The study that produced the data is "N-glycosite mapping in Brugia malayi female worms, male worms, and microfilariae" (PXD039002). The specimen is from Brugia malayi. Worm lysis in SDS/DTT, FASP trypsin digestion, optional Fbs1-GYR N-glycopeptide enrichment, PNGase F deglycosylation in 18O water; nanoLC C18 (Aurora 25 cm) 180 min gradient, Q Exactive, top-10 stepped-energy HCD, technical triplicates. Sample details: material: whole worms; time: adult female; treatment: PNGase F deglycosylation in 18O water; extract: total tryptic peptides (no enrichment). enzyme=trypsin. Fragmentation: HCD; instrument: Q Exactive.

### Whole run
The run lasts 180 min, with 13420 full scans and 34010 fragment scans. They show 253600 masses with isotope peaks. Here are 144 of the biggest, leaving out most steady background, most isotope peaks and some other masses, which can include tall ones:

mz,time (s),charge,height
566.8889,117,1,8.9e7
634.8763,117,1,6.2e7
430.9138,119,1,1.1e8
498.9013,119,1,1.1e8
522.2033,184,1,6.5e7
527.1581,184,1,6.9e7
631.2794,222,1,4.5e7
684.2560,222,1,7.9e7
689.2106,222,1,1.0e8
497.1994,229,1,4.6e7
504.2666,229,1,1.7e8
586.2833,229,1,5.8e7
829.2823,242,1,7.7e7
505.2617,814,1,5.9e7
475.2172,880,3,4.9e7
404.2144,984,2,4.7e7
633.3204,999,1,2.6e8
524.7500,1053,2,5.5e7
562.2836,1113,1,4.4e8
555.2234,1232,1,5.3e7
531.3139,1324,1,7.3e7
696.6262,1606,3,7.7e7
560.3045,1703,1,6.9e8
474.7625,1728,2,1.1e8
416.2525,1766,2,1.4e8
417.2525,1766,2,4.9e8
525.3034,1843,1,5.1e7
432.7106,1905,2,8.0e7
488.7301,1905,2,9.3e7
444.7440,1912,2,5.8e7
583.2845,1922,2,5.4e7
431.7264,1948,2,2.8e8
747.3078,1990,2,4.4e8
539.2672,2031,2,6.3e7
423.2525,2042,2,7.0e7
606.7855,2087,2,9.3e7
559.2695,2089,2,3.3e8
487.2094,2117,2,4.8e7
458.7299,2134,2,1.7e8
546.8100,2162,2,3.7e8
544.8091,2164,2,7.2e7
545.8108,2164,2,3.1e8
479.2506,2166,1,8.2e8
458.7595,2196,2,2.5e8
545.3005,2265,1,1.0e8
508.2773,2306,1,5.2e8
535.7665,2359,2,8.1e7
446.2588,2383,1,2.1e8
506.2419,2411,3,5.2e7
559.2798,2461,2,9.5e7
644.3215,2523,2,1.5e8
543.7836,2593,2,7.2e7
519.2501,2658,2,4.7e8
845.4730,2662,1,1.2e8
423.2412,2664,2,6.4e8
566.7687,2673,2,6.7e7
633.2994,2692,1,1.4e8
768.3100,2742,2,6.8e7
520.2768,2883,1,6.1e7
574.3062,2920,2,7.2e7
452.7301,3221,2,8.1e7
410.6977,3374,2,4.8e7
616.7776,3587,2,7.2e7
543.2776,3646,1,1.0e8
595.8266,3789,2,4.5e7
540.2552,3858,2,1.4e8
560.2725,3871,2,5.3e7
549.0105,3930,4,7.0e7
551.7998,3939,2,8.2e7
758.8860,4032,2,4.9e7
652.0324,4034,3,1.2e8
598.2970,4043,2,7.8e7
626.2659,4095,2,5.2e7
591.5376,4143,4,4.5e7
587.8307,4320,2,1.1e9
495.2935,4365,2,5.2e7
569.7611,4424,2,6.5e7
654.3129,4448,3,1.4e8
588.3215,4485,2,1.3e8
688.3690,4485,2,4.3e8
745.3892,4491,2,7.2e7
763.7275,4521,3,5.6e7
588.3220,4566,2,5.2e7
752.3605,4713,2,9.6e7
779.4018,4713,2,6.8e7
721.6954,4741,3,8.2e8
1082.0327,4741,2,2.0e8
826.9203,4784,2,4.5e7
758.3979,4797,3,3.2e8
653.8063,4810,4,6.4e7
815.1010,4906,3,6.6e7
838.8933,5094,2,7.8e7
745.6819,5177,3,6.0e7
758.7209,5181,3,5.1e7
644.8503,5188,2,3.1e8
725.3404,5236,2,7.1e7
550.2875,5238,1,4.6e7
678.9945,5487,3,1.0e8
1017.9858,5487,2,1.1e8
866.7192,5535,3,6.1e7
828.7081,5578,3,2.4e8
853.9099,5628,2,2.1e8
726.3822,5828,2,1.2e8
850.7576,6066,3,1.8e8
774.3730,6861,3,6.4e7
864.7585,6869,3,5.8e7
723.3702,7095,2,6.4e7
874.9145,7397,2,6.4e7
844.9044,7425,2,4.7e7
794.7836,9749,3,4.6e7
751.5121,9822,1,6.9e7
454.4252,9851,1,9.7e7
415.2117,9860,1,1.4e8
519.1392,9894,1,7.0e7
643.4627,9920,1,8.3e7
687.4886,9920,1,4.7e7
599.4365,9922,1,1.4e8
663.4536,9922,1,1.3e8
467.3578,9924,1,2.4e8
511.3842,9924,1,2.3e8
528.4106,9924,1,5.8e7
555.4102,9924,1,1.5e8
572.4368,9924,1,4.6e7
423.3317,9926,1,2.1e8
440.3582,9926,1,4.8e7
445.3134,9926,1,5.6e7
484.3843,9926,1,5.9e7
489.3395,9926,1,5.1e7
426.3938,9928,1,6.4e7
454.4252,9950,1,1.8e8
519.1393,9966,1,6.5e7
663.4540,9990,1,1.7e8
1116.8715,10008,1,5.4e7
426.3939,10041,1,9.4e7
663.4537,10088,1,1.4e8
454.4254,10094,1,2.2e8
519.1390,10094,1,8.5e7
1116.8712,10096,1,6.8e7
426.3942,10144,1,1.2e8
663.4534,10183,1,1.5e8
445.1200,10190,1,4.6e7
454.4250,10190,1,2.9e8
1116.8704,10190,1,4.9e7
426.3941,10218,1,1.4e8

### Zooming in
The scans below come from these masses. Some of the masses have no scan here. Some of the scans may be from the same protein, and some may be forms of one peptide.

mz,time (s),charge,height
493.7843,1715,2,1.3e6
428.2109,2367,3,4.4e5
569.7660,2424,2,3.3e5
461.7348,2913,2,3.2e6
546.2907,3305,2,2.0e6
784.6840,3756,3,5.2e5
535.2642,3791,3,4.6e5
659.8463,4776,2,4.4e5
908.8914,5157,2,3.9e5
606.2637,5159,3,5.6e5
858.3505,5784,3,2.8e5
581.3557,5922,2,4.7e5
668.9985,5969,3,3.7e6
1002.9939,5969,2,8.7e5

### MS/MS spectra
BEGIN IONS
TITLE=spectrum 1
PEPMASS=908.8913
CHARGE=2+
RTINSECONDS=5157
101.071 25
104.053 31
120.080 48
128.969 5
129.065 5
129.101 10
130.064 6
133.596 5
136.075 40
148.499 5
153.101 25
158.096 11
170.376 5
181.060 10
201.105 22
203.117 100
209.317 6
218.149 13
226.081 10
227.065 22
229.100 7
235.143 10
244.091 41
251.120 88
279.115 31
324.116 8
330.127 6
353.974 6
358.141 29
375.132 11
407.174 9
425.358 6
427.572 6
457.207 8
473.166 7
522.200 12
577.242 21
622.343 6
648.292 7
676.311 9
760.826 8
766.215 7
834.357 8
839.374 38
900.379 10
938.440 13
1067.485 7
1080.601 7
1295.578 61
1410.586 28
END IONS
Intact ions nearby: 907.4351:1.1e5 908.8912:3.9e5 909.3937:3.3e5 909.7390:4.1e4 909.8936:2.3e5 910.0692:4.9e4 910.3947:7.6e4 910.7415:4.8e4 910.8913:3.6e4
Peptide matches:
#1 FMQDPMEVYVDDEAK	0.99
Source protein: RNA helicase (bma-hel-1, A0A0K0IYM5)
Peaks accounted for: a_2 = 251.120; y_11 = 1295.578; F immonium = 120.080; int(QD) = 244.091; Y immonium = 136.075; y_7 = 839.374; M immonium = 104.053; b_2 = 279.115; int(PME) = 358.141; Q immonium = 101.071; int(PM-CO) = 201.105; y_5 = 577.242; y_8 = 938.440; y_2 = 218.149; b_4 = 522.200; int(MQD) = 375.132; y_1-H2O = 129.101; prec-NH3^2 = 900.379; b_3 = 407.174; y_6 = 676.311; int(PMEV) = 457.207; y_13-H2O^2 = 760.826; y_9 = 1067.485; int(DPME) = 473.166; int(PM) = 229.100; y_11^2 = 648.292; int(VDD) = 330.127

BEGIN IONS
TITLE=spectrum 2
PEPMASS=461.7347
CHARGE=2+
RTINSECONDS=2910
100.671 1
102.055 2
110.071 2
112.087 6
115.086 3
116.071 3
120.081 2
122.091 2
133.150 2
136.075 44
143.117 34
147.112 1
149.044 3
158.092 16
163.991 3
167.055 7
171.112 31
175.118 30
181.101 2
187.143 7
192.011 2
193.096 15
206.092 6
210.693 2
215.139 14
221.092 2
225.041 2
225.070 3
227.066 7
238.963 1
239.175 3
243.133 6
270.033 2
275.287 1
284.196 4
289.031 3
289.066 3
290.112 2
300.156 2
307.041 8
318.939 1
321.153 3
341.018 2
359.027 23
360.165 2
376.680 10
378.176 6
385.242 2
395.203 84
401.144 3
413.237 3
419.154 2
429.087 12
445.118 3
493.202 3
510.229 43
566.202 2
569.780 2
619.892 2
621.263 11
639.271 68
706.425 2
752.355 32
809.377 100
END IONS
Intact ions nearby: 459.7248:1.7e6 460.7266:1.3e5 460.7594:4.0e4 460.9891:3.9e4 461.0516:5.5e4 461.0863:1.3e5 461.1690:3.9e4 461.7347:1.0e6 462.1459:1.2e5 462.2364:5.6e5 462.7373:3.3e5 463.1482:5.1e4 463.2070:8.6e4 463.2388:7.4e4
Peptide matches:
#1 LGLEDGYR	0.99
Source protein: BMA-HINT-1, isoform b (bma-hint-1, A0A0K0J016)
Peaks accounted for: y_7 = 809.377; y_3 = 395.203; y_5 = 639.271; Y immonium = 136.075; y_4 = 510.229; a_2 = 143.117; y_6 = 752.355; b_2 = 171.112; y_1 = 175.118; y_1-NH3 = 158.092; int(GY-CO) = 193.096; int(LE-CO) = 215.139; y_5-H2O = 621.263; y_6^2 = 376.680; y_3-NH3 = 378.176; R-NH3 immonium = 112.087; int(LE) = 243.133; b_3 = 284.196; y_2-NH3 = 321.153; y_4-NH3 = 493.202; b_4 = 413.237; int(GLE) = 300.156; a_4 = 385.242; E immonium = 102.055; int(GY) = 221.092

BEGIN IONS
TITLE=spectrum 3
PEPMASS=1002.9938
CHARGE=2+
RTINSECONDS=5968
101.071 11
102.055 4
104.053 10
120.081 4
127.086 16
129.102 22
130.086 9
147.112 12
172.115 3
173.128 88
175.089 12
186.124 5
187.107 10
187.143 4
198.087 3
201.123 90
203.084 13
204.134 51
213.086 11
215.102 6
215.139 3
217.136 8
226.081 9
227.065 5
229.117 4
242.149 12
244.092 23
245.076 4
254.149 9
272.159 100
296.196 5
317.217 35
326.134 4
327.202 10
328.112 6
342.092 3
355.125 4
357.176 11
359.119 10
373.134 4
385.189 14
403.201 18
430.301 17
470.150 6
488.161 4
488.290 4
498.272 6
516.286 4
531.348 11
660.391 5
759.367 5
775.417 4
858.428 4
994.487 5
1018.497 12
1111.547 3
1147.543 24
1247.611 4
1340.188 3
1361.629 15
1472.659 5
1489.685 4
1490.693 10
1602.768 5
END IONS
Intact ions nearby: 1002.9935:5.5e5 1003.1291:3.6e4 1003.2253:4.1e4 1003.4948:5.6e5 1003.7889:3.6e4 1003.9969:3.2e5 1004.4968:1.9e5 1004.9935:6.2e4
Peptide matches:
#1 SIAMLQDVEDQDETILGK	0.99
Source protein: BMA-HINT-1, isoform b (bma-hint-1, A0A0K0J016)
Peaks accounted for: b_3 = 272.159; b_2 = 201.123; a_2 = 173.128; y_2 = 204.134; y_3 = 317.217; y_10 = 1147.543; int(QD) = 244.092; y_1-H2O = 129.102; b_4 = 403.201; y_4 = 430.301; y_12 = 1361.629; b_4-H2O = 385.189; int(AM) = 203.084; int(LQ) = 242.149; y_9 = 1018.497; y_1 = 147.112; int(AM-CO) = 175.089; int(LQD) = 357.176; Q immonium = 101.071; y_5 = 531.348; int(DQD) = 359.119; y_2-NH3 = 187.107; M immonium = 104.053; y_1-NH3 = 130.086; b_3-H2O = 254.149; int(DV) = 215.102; b_5-H2O = 498.272; int(ED-H2O) = 227.065; y_6 = 660.391; y_13-NH3 = 1472.659; y_14 = 1602.768; b_7 = 759.367; y_2-H2O = 186.124; E immonium = 102.055; int(VE) = 229.117; b_8 = 858.428; int(EDQD) = 488.161; int(EDQ-H2O) = 355.125; b_5 = 516.286; y_7 = 775.417; int(ED) = 245.076; int(EDQ) = 373.134; y_13 = 1489.685; int(TI-CO) = 187.143; a_5 = 488.290; int(TI) = 215.139

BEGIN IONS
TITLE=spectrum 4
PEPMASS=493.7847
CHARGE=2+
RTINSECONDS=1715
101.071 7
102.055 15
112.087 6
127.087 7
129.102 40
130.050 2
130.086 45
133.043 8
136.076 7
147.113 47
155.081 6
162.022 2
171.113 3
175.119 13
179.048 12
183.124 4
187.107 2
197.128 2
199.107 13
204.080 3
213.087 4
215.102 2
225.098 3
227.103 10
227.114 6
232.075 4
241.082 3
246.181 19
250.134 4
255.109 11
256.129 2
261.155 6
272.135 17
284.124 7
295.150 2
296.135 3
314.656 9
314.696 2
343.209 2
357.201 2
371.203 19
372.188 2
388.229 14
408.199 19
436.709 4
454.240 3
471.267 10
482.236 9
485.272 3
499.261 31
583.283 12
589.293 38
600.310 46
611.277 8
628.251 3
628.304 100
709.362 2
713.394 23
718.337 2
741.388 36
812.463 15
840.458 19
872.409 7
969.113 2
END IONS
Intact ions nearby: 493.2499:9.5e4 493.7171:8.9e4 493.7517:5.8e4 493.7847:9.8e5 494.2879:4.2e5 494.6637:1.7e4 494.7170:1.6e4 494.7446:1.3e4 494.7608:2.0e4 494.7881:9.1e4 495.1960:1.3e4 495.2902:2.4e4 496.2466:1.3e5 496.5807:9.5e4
Peptide matches:
#1 RDVQEIVK	0.99
Source protein: RNA helicase (bma-hel-1, A0A0K0IYM5)
Peaks accounted for: b_5 = 628.304; y_1 = 147.113; a_5 = 600.310; y_1-NH3 = 130.086; y_1-H2O = 129.102; b_6 = 741.388; b_4 = 499.261; a_6 = 713.394; b_7 = 840.458; y_2 = 246.181; b_3 = 371.203; b_2 = 272.135; E immonium = 102.055; a_7 = 812.463; b_2-NH3 = 255.109; a_4 = 471.267; b_4-NH3 = 482.236; b_5^2 = 314.656; b_5-NH3 = 611.277; Q immonium = 101.071; R-NH3 immonium = 112.087; b_4^2 = 250.134; prec-NH3^2 = 485.272; a_3 = 343.209; int(DV) = 215.102; int(DV-CO) = 187.107

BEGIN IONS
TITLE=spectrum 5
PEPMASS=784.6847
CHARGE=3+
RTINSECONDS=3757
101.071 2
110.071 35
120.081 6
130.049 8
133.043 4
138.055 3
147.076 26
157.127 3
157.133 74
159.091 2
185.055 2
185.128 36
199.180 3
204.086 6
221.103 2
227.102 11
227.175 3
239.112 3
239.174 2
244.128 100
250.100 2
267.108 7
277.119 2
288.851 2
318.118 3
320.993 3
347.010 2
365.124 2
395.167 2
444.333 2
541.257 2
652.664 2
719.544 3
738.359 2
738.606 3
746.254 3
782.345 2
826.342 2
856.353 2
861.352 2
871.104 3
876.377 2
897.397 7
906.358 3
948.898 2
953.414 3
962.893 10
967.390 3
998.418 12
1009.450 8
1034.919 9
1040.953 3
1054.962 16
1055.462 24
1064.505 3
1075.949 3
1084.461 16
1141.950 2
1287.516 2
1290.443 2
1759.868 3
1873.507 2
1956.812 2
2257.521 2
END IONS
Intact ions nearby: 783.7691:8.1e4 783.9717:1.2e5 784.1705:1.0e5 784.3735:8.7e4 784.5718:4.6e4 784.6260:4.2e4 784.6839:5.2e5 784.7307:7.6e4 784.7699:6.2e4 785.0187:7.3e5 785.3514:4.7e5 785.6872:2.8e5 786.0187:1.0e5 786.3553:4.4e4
Peptide matches:
#1 AIVDC[Carbamidomethyl]GFEHPSEVQHEC[Carbamidomethyl]IPQ	0.90
Source protein: RNA helicase (bma-hel-1, A0A0K0IYM5)
Peaks accounted for: y_2 = 244.128; a_2 = 157.133; b_2 = 185.128; H immonium = 110.071; y_1 = 147.076; b_18^2+i = 1055.462; y_18^2 = 1084.461; b_18^2 = 1054.962; b_17^2 = 998.418; y_2-NH3 = 227.102; y_17^2 = 1034.919; y_1-NH3 = 130.049; y_15^2 = 897.397; int(EH) = 267.108; F immonium = 120.081; C(cam) immonium = 133.043; y_18-NH3^2 = 1075.949; int(EH-CO) = 239.112; int(FE) = 277.119; int(C[Carbamidomethyl]GF) = 365.124; Q immonium = 101.071; int(QHE) = 395.167; int(PSEVQ) = 541.257

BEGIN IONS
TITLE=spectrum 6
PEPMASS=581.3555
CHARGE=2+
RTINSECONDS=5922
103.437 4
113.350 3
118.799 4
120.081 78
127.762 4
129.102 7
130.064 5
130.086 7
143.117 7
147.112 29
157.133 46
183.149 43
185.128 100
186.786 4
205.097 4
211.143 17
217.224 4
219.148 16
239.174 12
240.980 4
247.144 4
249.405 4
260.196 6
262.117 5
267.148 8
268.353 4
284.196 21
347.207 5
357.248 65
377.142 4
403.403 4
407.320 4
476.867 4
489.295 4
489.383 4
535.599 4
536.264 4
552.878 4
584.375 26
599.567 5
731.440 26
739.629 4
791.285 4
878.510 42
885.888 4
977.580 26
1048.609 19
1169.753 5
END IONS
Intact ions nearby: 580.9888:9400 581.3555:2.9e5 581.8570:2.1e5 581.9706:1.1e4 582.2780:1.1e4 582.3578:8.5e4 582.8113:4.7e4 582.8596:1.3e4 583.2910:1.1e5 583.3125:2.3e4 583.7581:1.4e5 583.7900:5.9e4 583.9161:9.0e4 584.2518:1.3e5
Peptide matches:
#1 IAVFFGGIPIK	0.99
Source protein: RNA helicase (bma-hel-1, A0A0K0IYM5)
Peaks accounted for: b_2 = 185.128; F immonium = 120.081; y_3 = 357.248; a_2 = 157.133; int(IP-CO) = 183.149; y_8 = 878.510; y_1 = 147.112; y_6 = 584.375; y_7 = 731.440; y_9 = 977.580; b_3 = 284.196; y_10 = 1048.609; int(IP) = 211.143; int(VF-CO) = 219.148; y_1-H2O = 129.102; y_1-NH3 = 130.086; y_2 = 260.196; int(FGG) = 262.117; int(VF) = 247.144; y_9^2 = 489.295; int(FG) = 205.097

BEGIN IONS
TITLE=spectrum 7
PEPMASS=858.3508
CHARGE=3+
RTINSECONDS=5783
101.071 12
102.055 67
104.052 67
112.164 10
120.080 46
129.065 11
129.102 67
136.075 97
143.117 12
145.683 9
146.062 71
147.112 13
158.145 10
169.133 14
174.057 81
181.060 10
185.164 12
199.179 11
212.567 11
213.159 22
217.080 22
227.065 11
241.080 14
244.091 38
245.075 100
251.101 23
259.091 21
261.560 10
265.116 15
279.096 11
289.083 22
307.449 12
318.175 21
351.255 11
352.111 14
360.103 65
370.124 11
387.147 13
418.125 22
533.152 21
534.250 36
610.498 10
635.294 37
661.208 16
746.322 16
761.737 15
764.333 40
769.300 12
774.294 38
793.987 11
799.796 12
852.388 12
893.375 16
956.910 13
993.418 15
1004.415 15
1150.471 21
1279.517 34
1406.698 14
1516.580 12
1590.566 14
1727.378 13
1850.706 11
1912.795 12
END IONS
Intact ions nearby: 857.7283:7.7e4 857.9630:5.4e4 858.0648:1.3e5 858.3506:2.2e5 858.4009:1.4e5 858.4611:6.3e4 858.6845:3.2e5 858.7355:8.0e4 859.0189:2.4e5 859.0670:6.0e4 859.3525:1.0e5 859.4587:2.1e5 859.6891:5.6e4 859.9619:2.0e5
Peptide matches:
#1 [Acetyl]-MDEDQLLDYEEEQEETTDGNK	0.99
Source protein: RNA helicase (bma-hel-1, A0A0K0IYM5)
Peaks accounted for: int(DE) = 245.075; Y immonium = 136.075; b_1 = 174.057; a_1 = 146.062; E immonium = 102.055; M immonium = 104.052; y_1-H2O = 129.102; int(DED) = 360.103; y_7 = 764.333; b_6 = 774.294; int(DQ) = 244.091; y_6 = 635.294; y_5 = 534.250; y_11 = 1279.517; int(DY-CO) = 251.101; int(TD) = 217.080; b_2 = 289.083; b_3 = 418.125; y_3 = 318.175; int(EE) = 259.091; y_10 = 1150.471; b_4 = 533.152; b_5 = 661.208; y_7-H2O = 746.322; y_8 = 893.375; y_9-NH3 = 1004.415; int(EE-H2O) = 241.080; int(EEQ) = 387.147; y_16^2 = 956.910; y_1 = 147.112; Q immonium = 101.071; y_16 = 1912.795; int(DE-H2O) = 227.065; int(DY) = 279.096

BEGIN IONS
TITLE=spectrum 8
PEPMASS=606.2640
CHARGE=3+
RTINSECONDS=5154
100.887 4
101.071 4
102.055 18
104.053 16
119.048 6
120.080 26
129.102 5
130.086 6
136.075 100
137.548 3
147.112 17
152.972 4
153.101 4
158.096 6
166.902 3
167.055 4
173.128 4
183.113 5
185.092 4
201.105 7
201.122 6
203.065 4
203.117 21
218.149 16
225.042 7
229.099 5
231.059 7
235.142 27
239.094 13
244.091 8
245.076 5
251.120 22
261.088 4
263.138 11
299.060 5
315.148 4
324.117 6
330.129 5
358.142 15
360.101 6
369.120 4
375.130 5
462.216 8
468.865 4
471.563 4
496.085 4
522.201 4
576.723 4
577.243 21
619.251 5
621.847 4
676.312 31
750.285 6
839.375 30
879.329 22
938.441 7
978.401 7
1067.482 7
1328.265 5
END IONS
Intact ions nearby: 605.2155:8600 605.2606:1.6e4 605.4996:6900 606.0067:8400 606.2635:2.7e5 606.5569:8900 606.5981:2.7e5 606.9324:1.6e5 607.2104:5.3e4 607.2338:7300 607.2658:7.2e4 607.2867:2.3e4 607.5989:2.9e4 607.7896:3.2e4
The same neutral mass as scan 1, at another charge and at about the same time. The peaks in common include that scan's b_4, y_2, y_5, y_6, y_7, y_8 and y_9.
Peptide matches:
#1 FMQDPMEVYVDDEAK	0.99
Source protein: RNA helicase (bma-hel-1, A0A0K0IYM5)
Peaks accounted for: Y immonium = 136.075; y_6 = 676.312; y_7 = 839.375; int(VY-CO) = 235.142; F immonium = 120.080; a_2 = 251.120; b_7 = 879.329; y_5 = 577.243; E immonium = 102.055; y_1 = 147.112; y_2 = 218.149; M immonium = 104.053; int(PME) = 358.142; int(VY) = 263.138; y_4 = 462.216; int(QD) = 244.091; b_8 = 978.401; int(PM-CO) = 201.105; int(DD) = 231.059; y_9 = 1067.482; y_8 = 938.441; y_2-NH3 = 201.122; b_6 = 750.285; y_1-NH3 = 130.086; int(DDE) = 360.101; int(PM) = 229.099; b_5 = 619.251; y_1-H2O = 129.102; int(DE) = 245.076; int(MQD) = 375.130; int(VDD) = 330.129; int(ME) = 261.088; b_4 = 522.201; Q immonium = 101.071; int(DD-CO) = 203.065

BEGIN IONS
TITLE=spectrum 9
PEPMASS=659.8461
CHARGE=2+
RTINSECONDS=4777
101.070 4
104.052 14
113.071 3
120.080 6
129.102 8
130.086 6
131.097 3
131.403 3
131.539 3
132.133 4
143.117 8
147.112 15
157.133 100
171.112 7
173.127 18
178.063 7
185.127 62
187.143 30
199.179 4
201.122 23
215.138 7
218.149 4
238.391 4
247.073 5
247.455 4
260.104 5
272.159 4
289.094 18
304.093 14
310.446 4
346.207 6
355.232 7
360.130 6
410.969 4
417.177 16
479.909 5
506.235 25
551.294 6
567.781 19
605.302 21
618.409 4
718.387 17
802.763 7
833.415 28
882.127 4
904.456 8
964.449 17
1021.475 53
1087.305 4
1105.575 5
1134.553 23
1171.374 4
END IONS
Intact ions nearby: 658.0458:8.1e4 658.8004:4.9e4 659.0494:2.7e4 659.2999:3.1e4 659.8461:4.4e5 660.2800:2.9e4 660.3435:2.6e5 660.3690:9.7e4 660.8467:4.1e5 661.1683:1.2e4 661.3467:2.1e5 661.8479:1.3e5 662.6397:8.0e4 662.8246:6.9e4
Peptide matches:
#1 AILGMDIVC[Carbamidomethyl]QAK	0.99
Source protein: RNA helicase (bma-hel-1, A0A0K0IYM5)
Peaks accounted for: a_2 = 157.133; b_2 = 185.127; y_9 = 1021.475; y_7 = 833.415; y_4 = 506.235; y_2-NH3 = 201.122; y_10 = 1134.553; y_5 = 605.302; y_10^2 = 567.781; int(C[Carbamidomethyl]Q) = 289.094; y_6 = 718.387; y_8 = 964.449; int(LGMD) = 417.177; y_1 = 147.112; int(GMD) = 304.093; M immonium = 104.052; int(LG-CO) = 143.117; y_1-H2O = 129.102; int(LG) = 171.112; b_4 = 355.232; y_3 = 346.207; int(C[Carbamidomethyl]QA) = 360.130; y_1-NH3 = 130.086; int(VC[Carbamidomethyl]) = 260.104; int(MD) = 247.073; Q immonium = 101.070; y_2 = 218.149

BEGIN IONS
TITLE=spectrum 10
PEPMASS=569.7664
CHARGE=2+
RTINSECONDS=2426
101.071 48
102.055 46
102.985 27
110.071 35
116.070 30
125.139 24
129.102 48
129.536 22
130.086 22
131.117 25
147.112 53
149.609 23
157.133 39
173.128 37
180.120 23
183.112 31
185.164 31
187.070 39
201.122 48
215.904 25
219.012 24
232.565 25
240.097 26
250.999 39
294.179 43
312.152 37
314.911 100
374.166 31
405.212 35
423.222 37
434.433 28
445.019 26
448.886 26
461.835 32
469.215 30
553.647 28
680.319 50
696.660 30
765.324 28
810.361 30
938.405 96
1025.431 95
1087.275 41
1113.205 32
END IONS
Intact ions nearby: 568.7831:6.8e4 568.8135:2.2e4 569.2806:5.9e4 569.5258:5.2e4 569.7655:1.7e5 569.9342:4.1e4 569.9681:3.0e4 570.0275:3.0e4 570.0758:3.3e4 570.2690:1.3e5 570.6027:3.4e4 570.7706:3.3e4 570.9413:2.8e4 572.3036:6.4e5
Peptide matches:
#1 ISEEAGEEFK	0.99
Source protein: 1-acyl-sn-glycerol-3-phosphate acyltransferase (Bma-acl-2, A0A4E9FY16)
Peaks accounted for: y_8 = 938.405; y_9 = 1025.431; y_1 = 147.112; y_6 = 680.319; b_2 = 201.122; y_1-H2O = 129.102; E immonium = 102.055; y_2 = 294.179; y_3 = 423.222; a_2 = 173.128; b_3-H2O = 312.152; y_3-H2O = 405.212; b_2-H2O = 183.112; y_1-NH3 = 130.086

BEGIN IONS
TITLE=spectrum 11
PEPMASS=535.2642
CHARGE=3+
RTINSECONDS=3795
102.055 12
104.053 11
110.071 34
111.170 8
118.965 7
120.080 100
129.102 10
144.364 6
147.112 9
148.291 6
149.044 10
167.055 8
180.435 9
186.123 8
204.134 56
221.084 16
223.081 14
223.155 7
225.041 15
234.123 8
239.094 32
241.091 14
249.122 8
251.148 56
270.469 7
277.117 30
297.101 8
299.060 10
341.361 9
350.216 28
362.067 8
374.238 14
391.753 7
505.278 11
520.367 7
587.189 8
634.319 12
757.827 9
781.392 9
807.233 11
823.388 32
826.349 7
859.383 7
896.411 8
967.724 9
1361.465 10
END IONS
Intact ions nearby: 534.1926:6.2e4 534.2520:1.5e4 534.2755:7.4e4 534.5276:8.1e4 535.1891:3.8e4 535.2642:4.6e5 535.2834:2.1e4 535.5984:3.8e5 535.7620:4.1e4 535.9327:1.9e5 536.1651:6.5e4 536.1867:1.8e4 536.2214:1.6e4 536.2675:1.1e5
Peptide matches:
#1 IHVTQEDFEMAVGK	0.99
Source protein: 26S proteasome regulatory subunit 8 (bma-rpt-6, A0A0J9XQZ3)
Peaks accounted for: F immonium = 120.080; y_2 = 204.134; b_2 = 251.148; H immonium = 110.071; b_7 = 823.388; int(FE) = 277.117; b_3 = 350.216; y_4 = 374.238; y_6 = 634.319; E immonium = 102.055; y_5 = 505.278; M immonium = 104.053; y_1-H2O = 129.102; y_1 = 147.112; y_7 = 781.392; int(FE-CO) = 249.122; y_8 = 896.411; y_2-H2O = 186.123; a_2 = 223.155

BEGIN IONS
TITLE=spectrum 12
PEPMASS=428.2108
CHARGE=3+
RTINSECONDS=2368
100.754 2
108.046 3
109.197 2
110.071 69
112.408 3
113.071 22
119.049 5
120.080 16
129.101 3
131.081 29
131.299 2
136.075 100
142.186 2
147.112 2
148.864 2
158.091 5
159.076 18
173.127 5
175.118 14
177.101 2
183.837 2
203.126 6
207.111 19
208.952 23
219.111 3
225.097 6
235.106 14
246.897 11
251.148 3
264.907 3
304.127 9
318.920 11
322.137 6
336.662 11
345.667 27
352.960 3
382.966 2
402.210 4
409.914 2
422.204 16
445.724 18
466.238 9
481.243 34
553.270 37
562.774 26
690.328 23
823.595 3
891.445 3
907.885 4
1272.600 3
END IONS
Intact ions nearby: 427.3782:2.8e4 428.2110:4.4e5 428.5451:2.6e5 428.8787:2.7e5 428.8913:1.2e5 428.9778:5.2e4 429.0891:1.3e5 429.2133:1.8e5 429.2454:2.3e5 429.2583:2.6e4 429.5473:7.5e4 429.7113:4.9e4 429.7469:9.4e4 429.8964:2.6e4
Peptide matches:
#1 GTYASIHSSGFR	0.99
Source protein: RNA helicase (bma-hel-1, A0A0K0IYM5)
Peaks accounted for: Y immonium = 136.075; H immonium = 110.071; y_5 = 553.270; y_9^2 = 481.243; a_2 = 131.081; y_6^2 = 345.667; y_10^2 = 562.774; y_6 = 690.328; int(YA-CO) = 207.111; y_8^2 = 445.724; b_2 = 159.076; F immonium = 120.080; prec-H2O^3 = 422.204; y_1 = 175.118; int(YA) = 235.106; y_6-H2O^2 = 336.662; b_3-H2O = 304.127; y_4 = 466.238; int(HS) = 225.097; b_3 = 322.137; y_1-NH3 = 158.091; y_7^2 = 402.210; int(IH) = 251.148

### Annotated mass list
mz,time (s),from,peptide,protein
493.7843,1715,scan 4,RDVQEIVK,bma-hel-1
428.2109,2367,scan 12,GTYASIHSSGFR,bma-hel-1
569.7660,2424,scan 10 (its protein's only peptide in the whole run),ISEEAGEEFK,Bma-acl-2 (rests on one peptide)
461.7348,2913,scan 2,LGLEDGYR,bma-hint-1
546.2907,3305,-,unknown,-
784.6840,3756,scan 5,AIVDC[Carbamidomethyl]GFEHPSEVQHEC[Carbamidomethyl]IPQ,bma-hel-1
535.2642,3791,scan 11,IHVTQEDFEMAVGK,bma-rpt-6
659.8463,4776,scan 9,AILGMDIVC[Carbamidomethyl]QAK,bma-hel-1
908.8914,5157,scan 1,FMQDPMEVYVDDEAK,bma-hel-1
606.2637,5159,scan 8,FMQDPMEVYVDDEAK,bma-hel-1
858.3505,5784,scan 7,[Acetyl]-MDEDQLLDYEEEQEETTDGNK,bma-hel-1
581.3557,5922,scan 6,IAVFFGGIPIK,bma-hel-1
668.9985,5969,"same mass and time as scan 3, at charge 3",SIAMLQDVEDQDETILGK,bma-hint-1
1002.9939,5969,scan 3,SIAMLQDVEDQDETILGK,bma-hint-1

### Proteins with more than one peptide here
- Scans 1, 4, 5, 6, 7, 8, 9 and 12: 7 peptides of RNA helicase (bma-hel-1, A0A0K0IYM5). These scans cover residues 1-21, 34-45, 56-87, 142-152, 206-213 and 239-253 of its 426 residues.
- Scans 2 and 3: 2 peptides of BMA-HINT-1, isoform b (bma-hint-1, A0A0K0J016). These scans cover residues 96-113 and 125-132 of its 163 residues.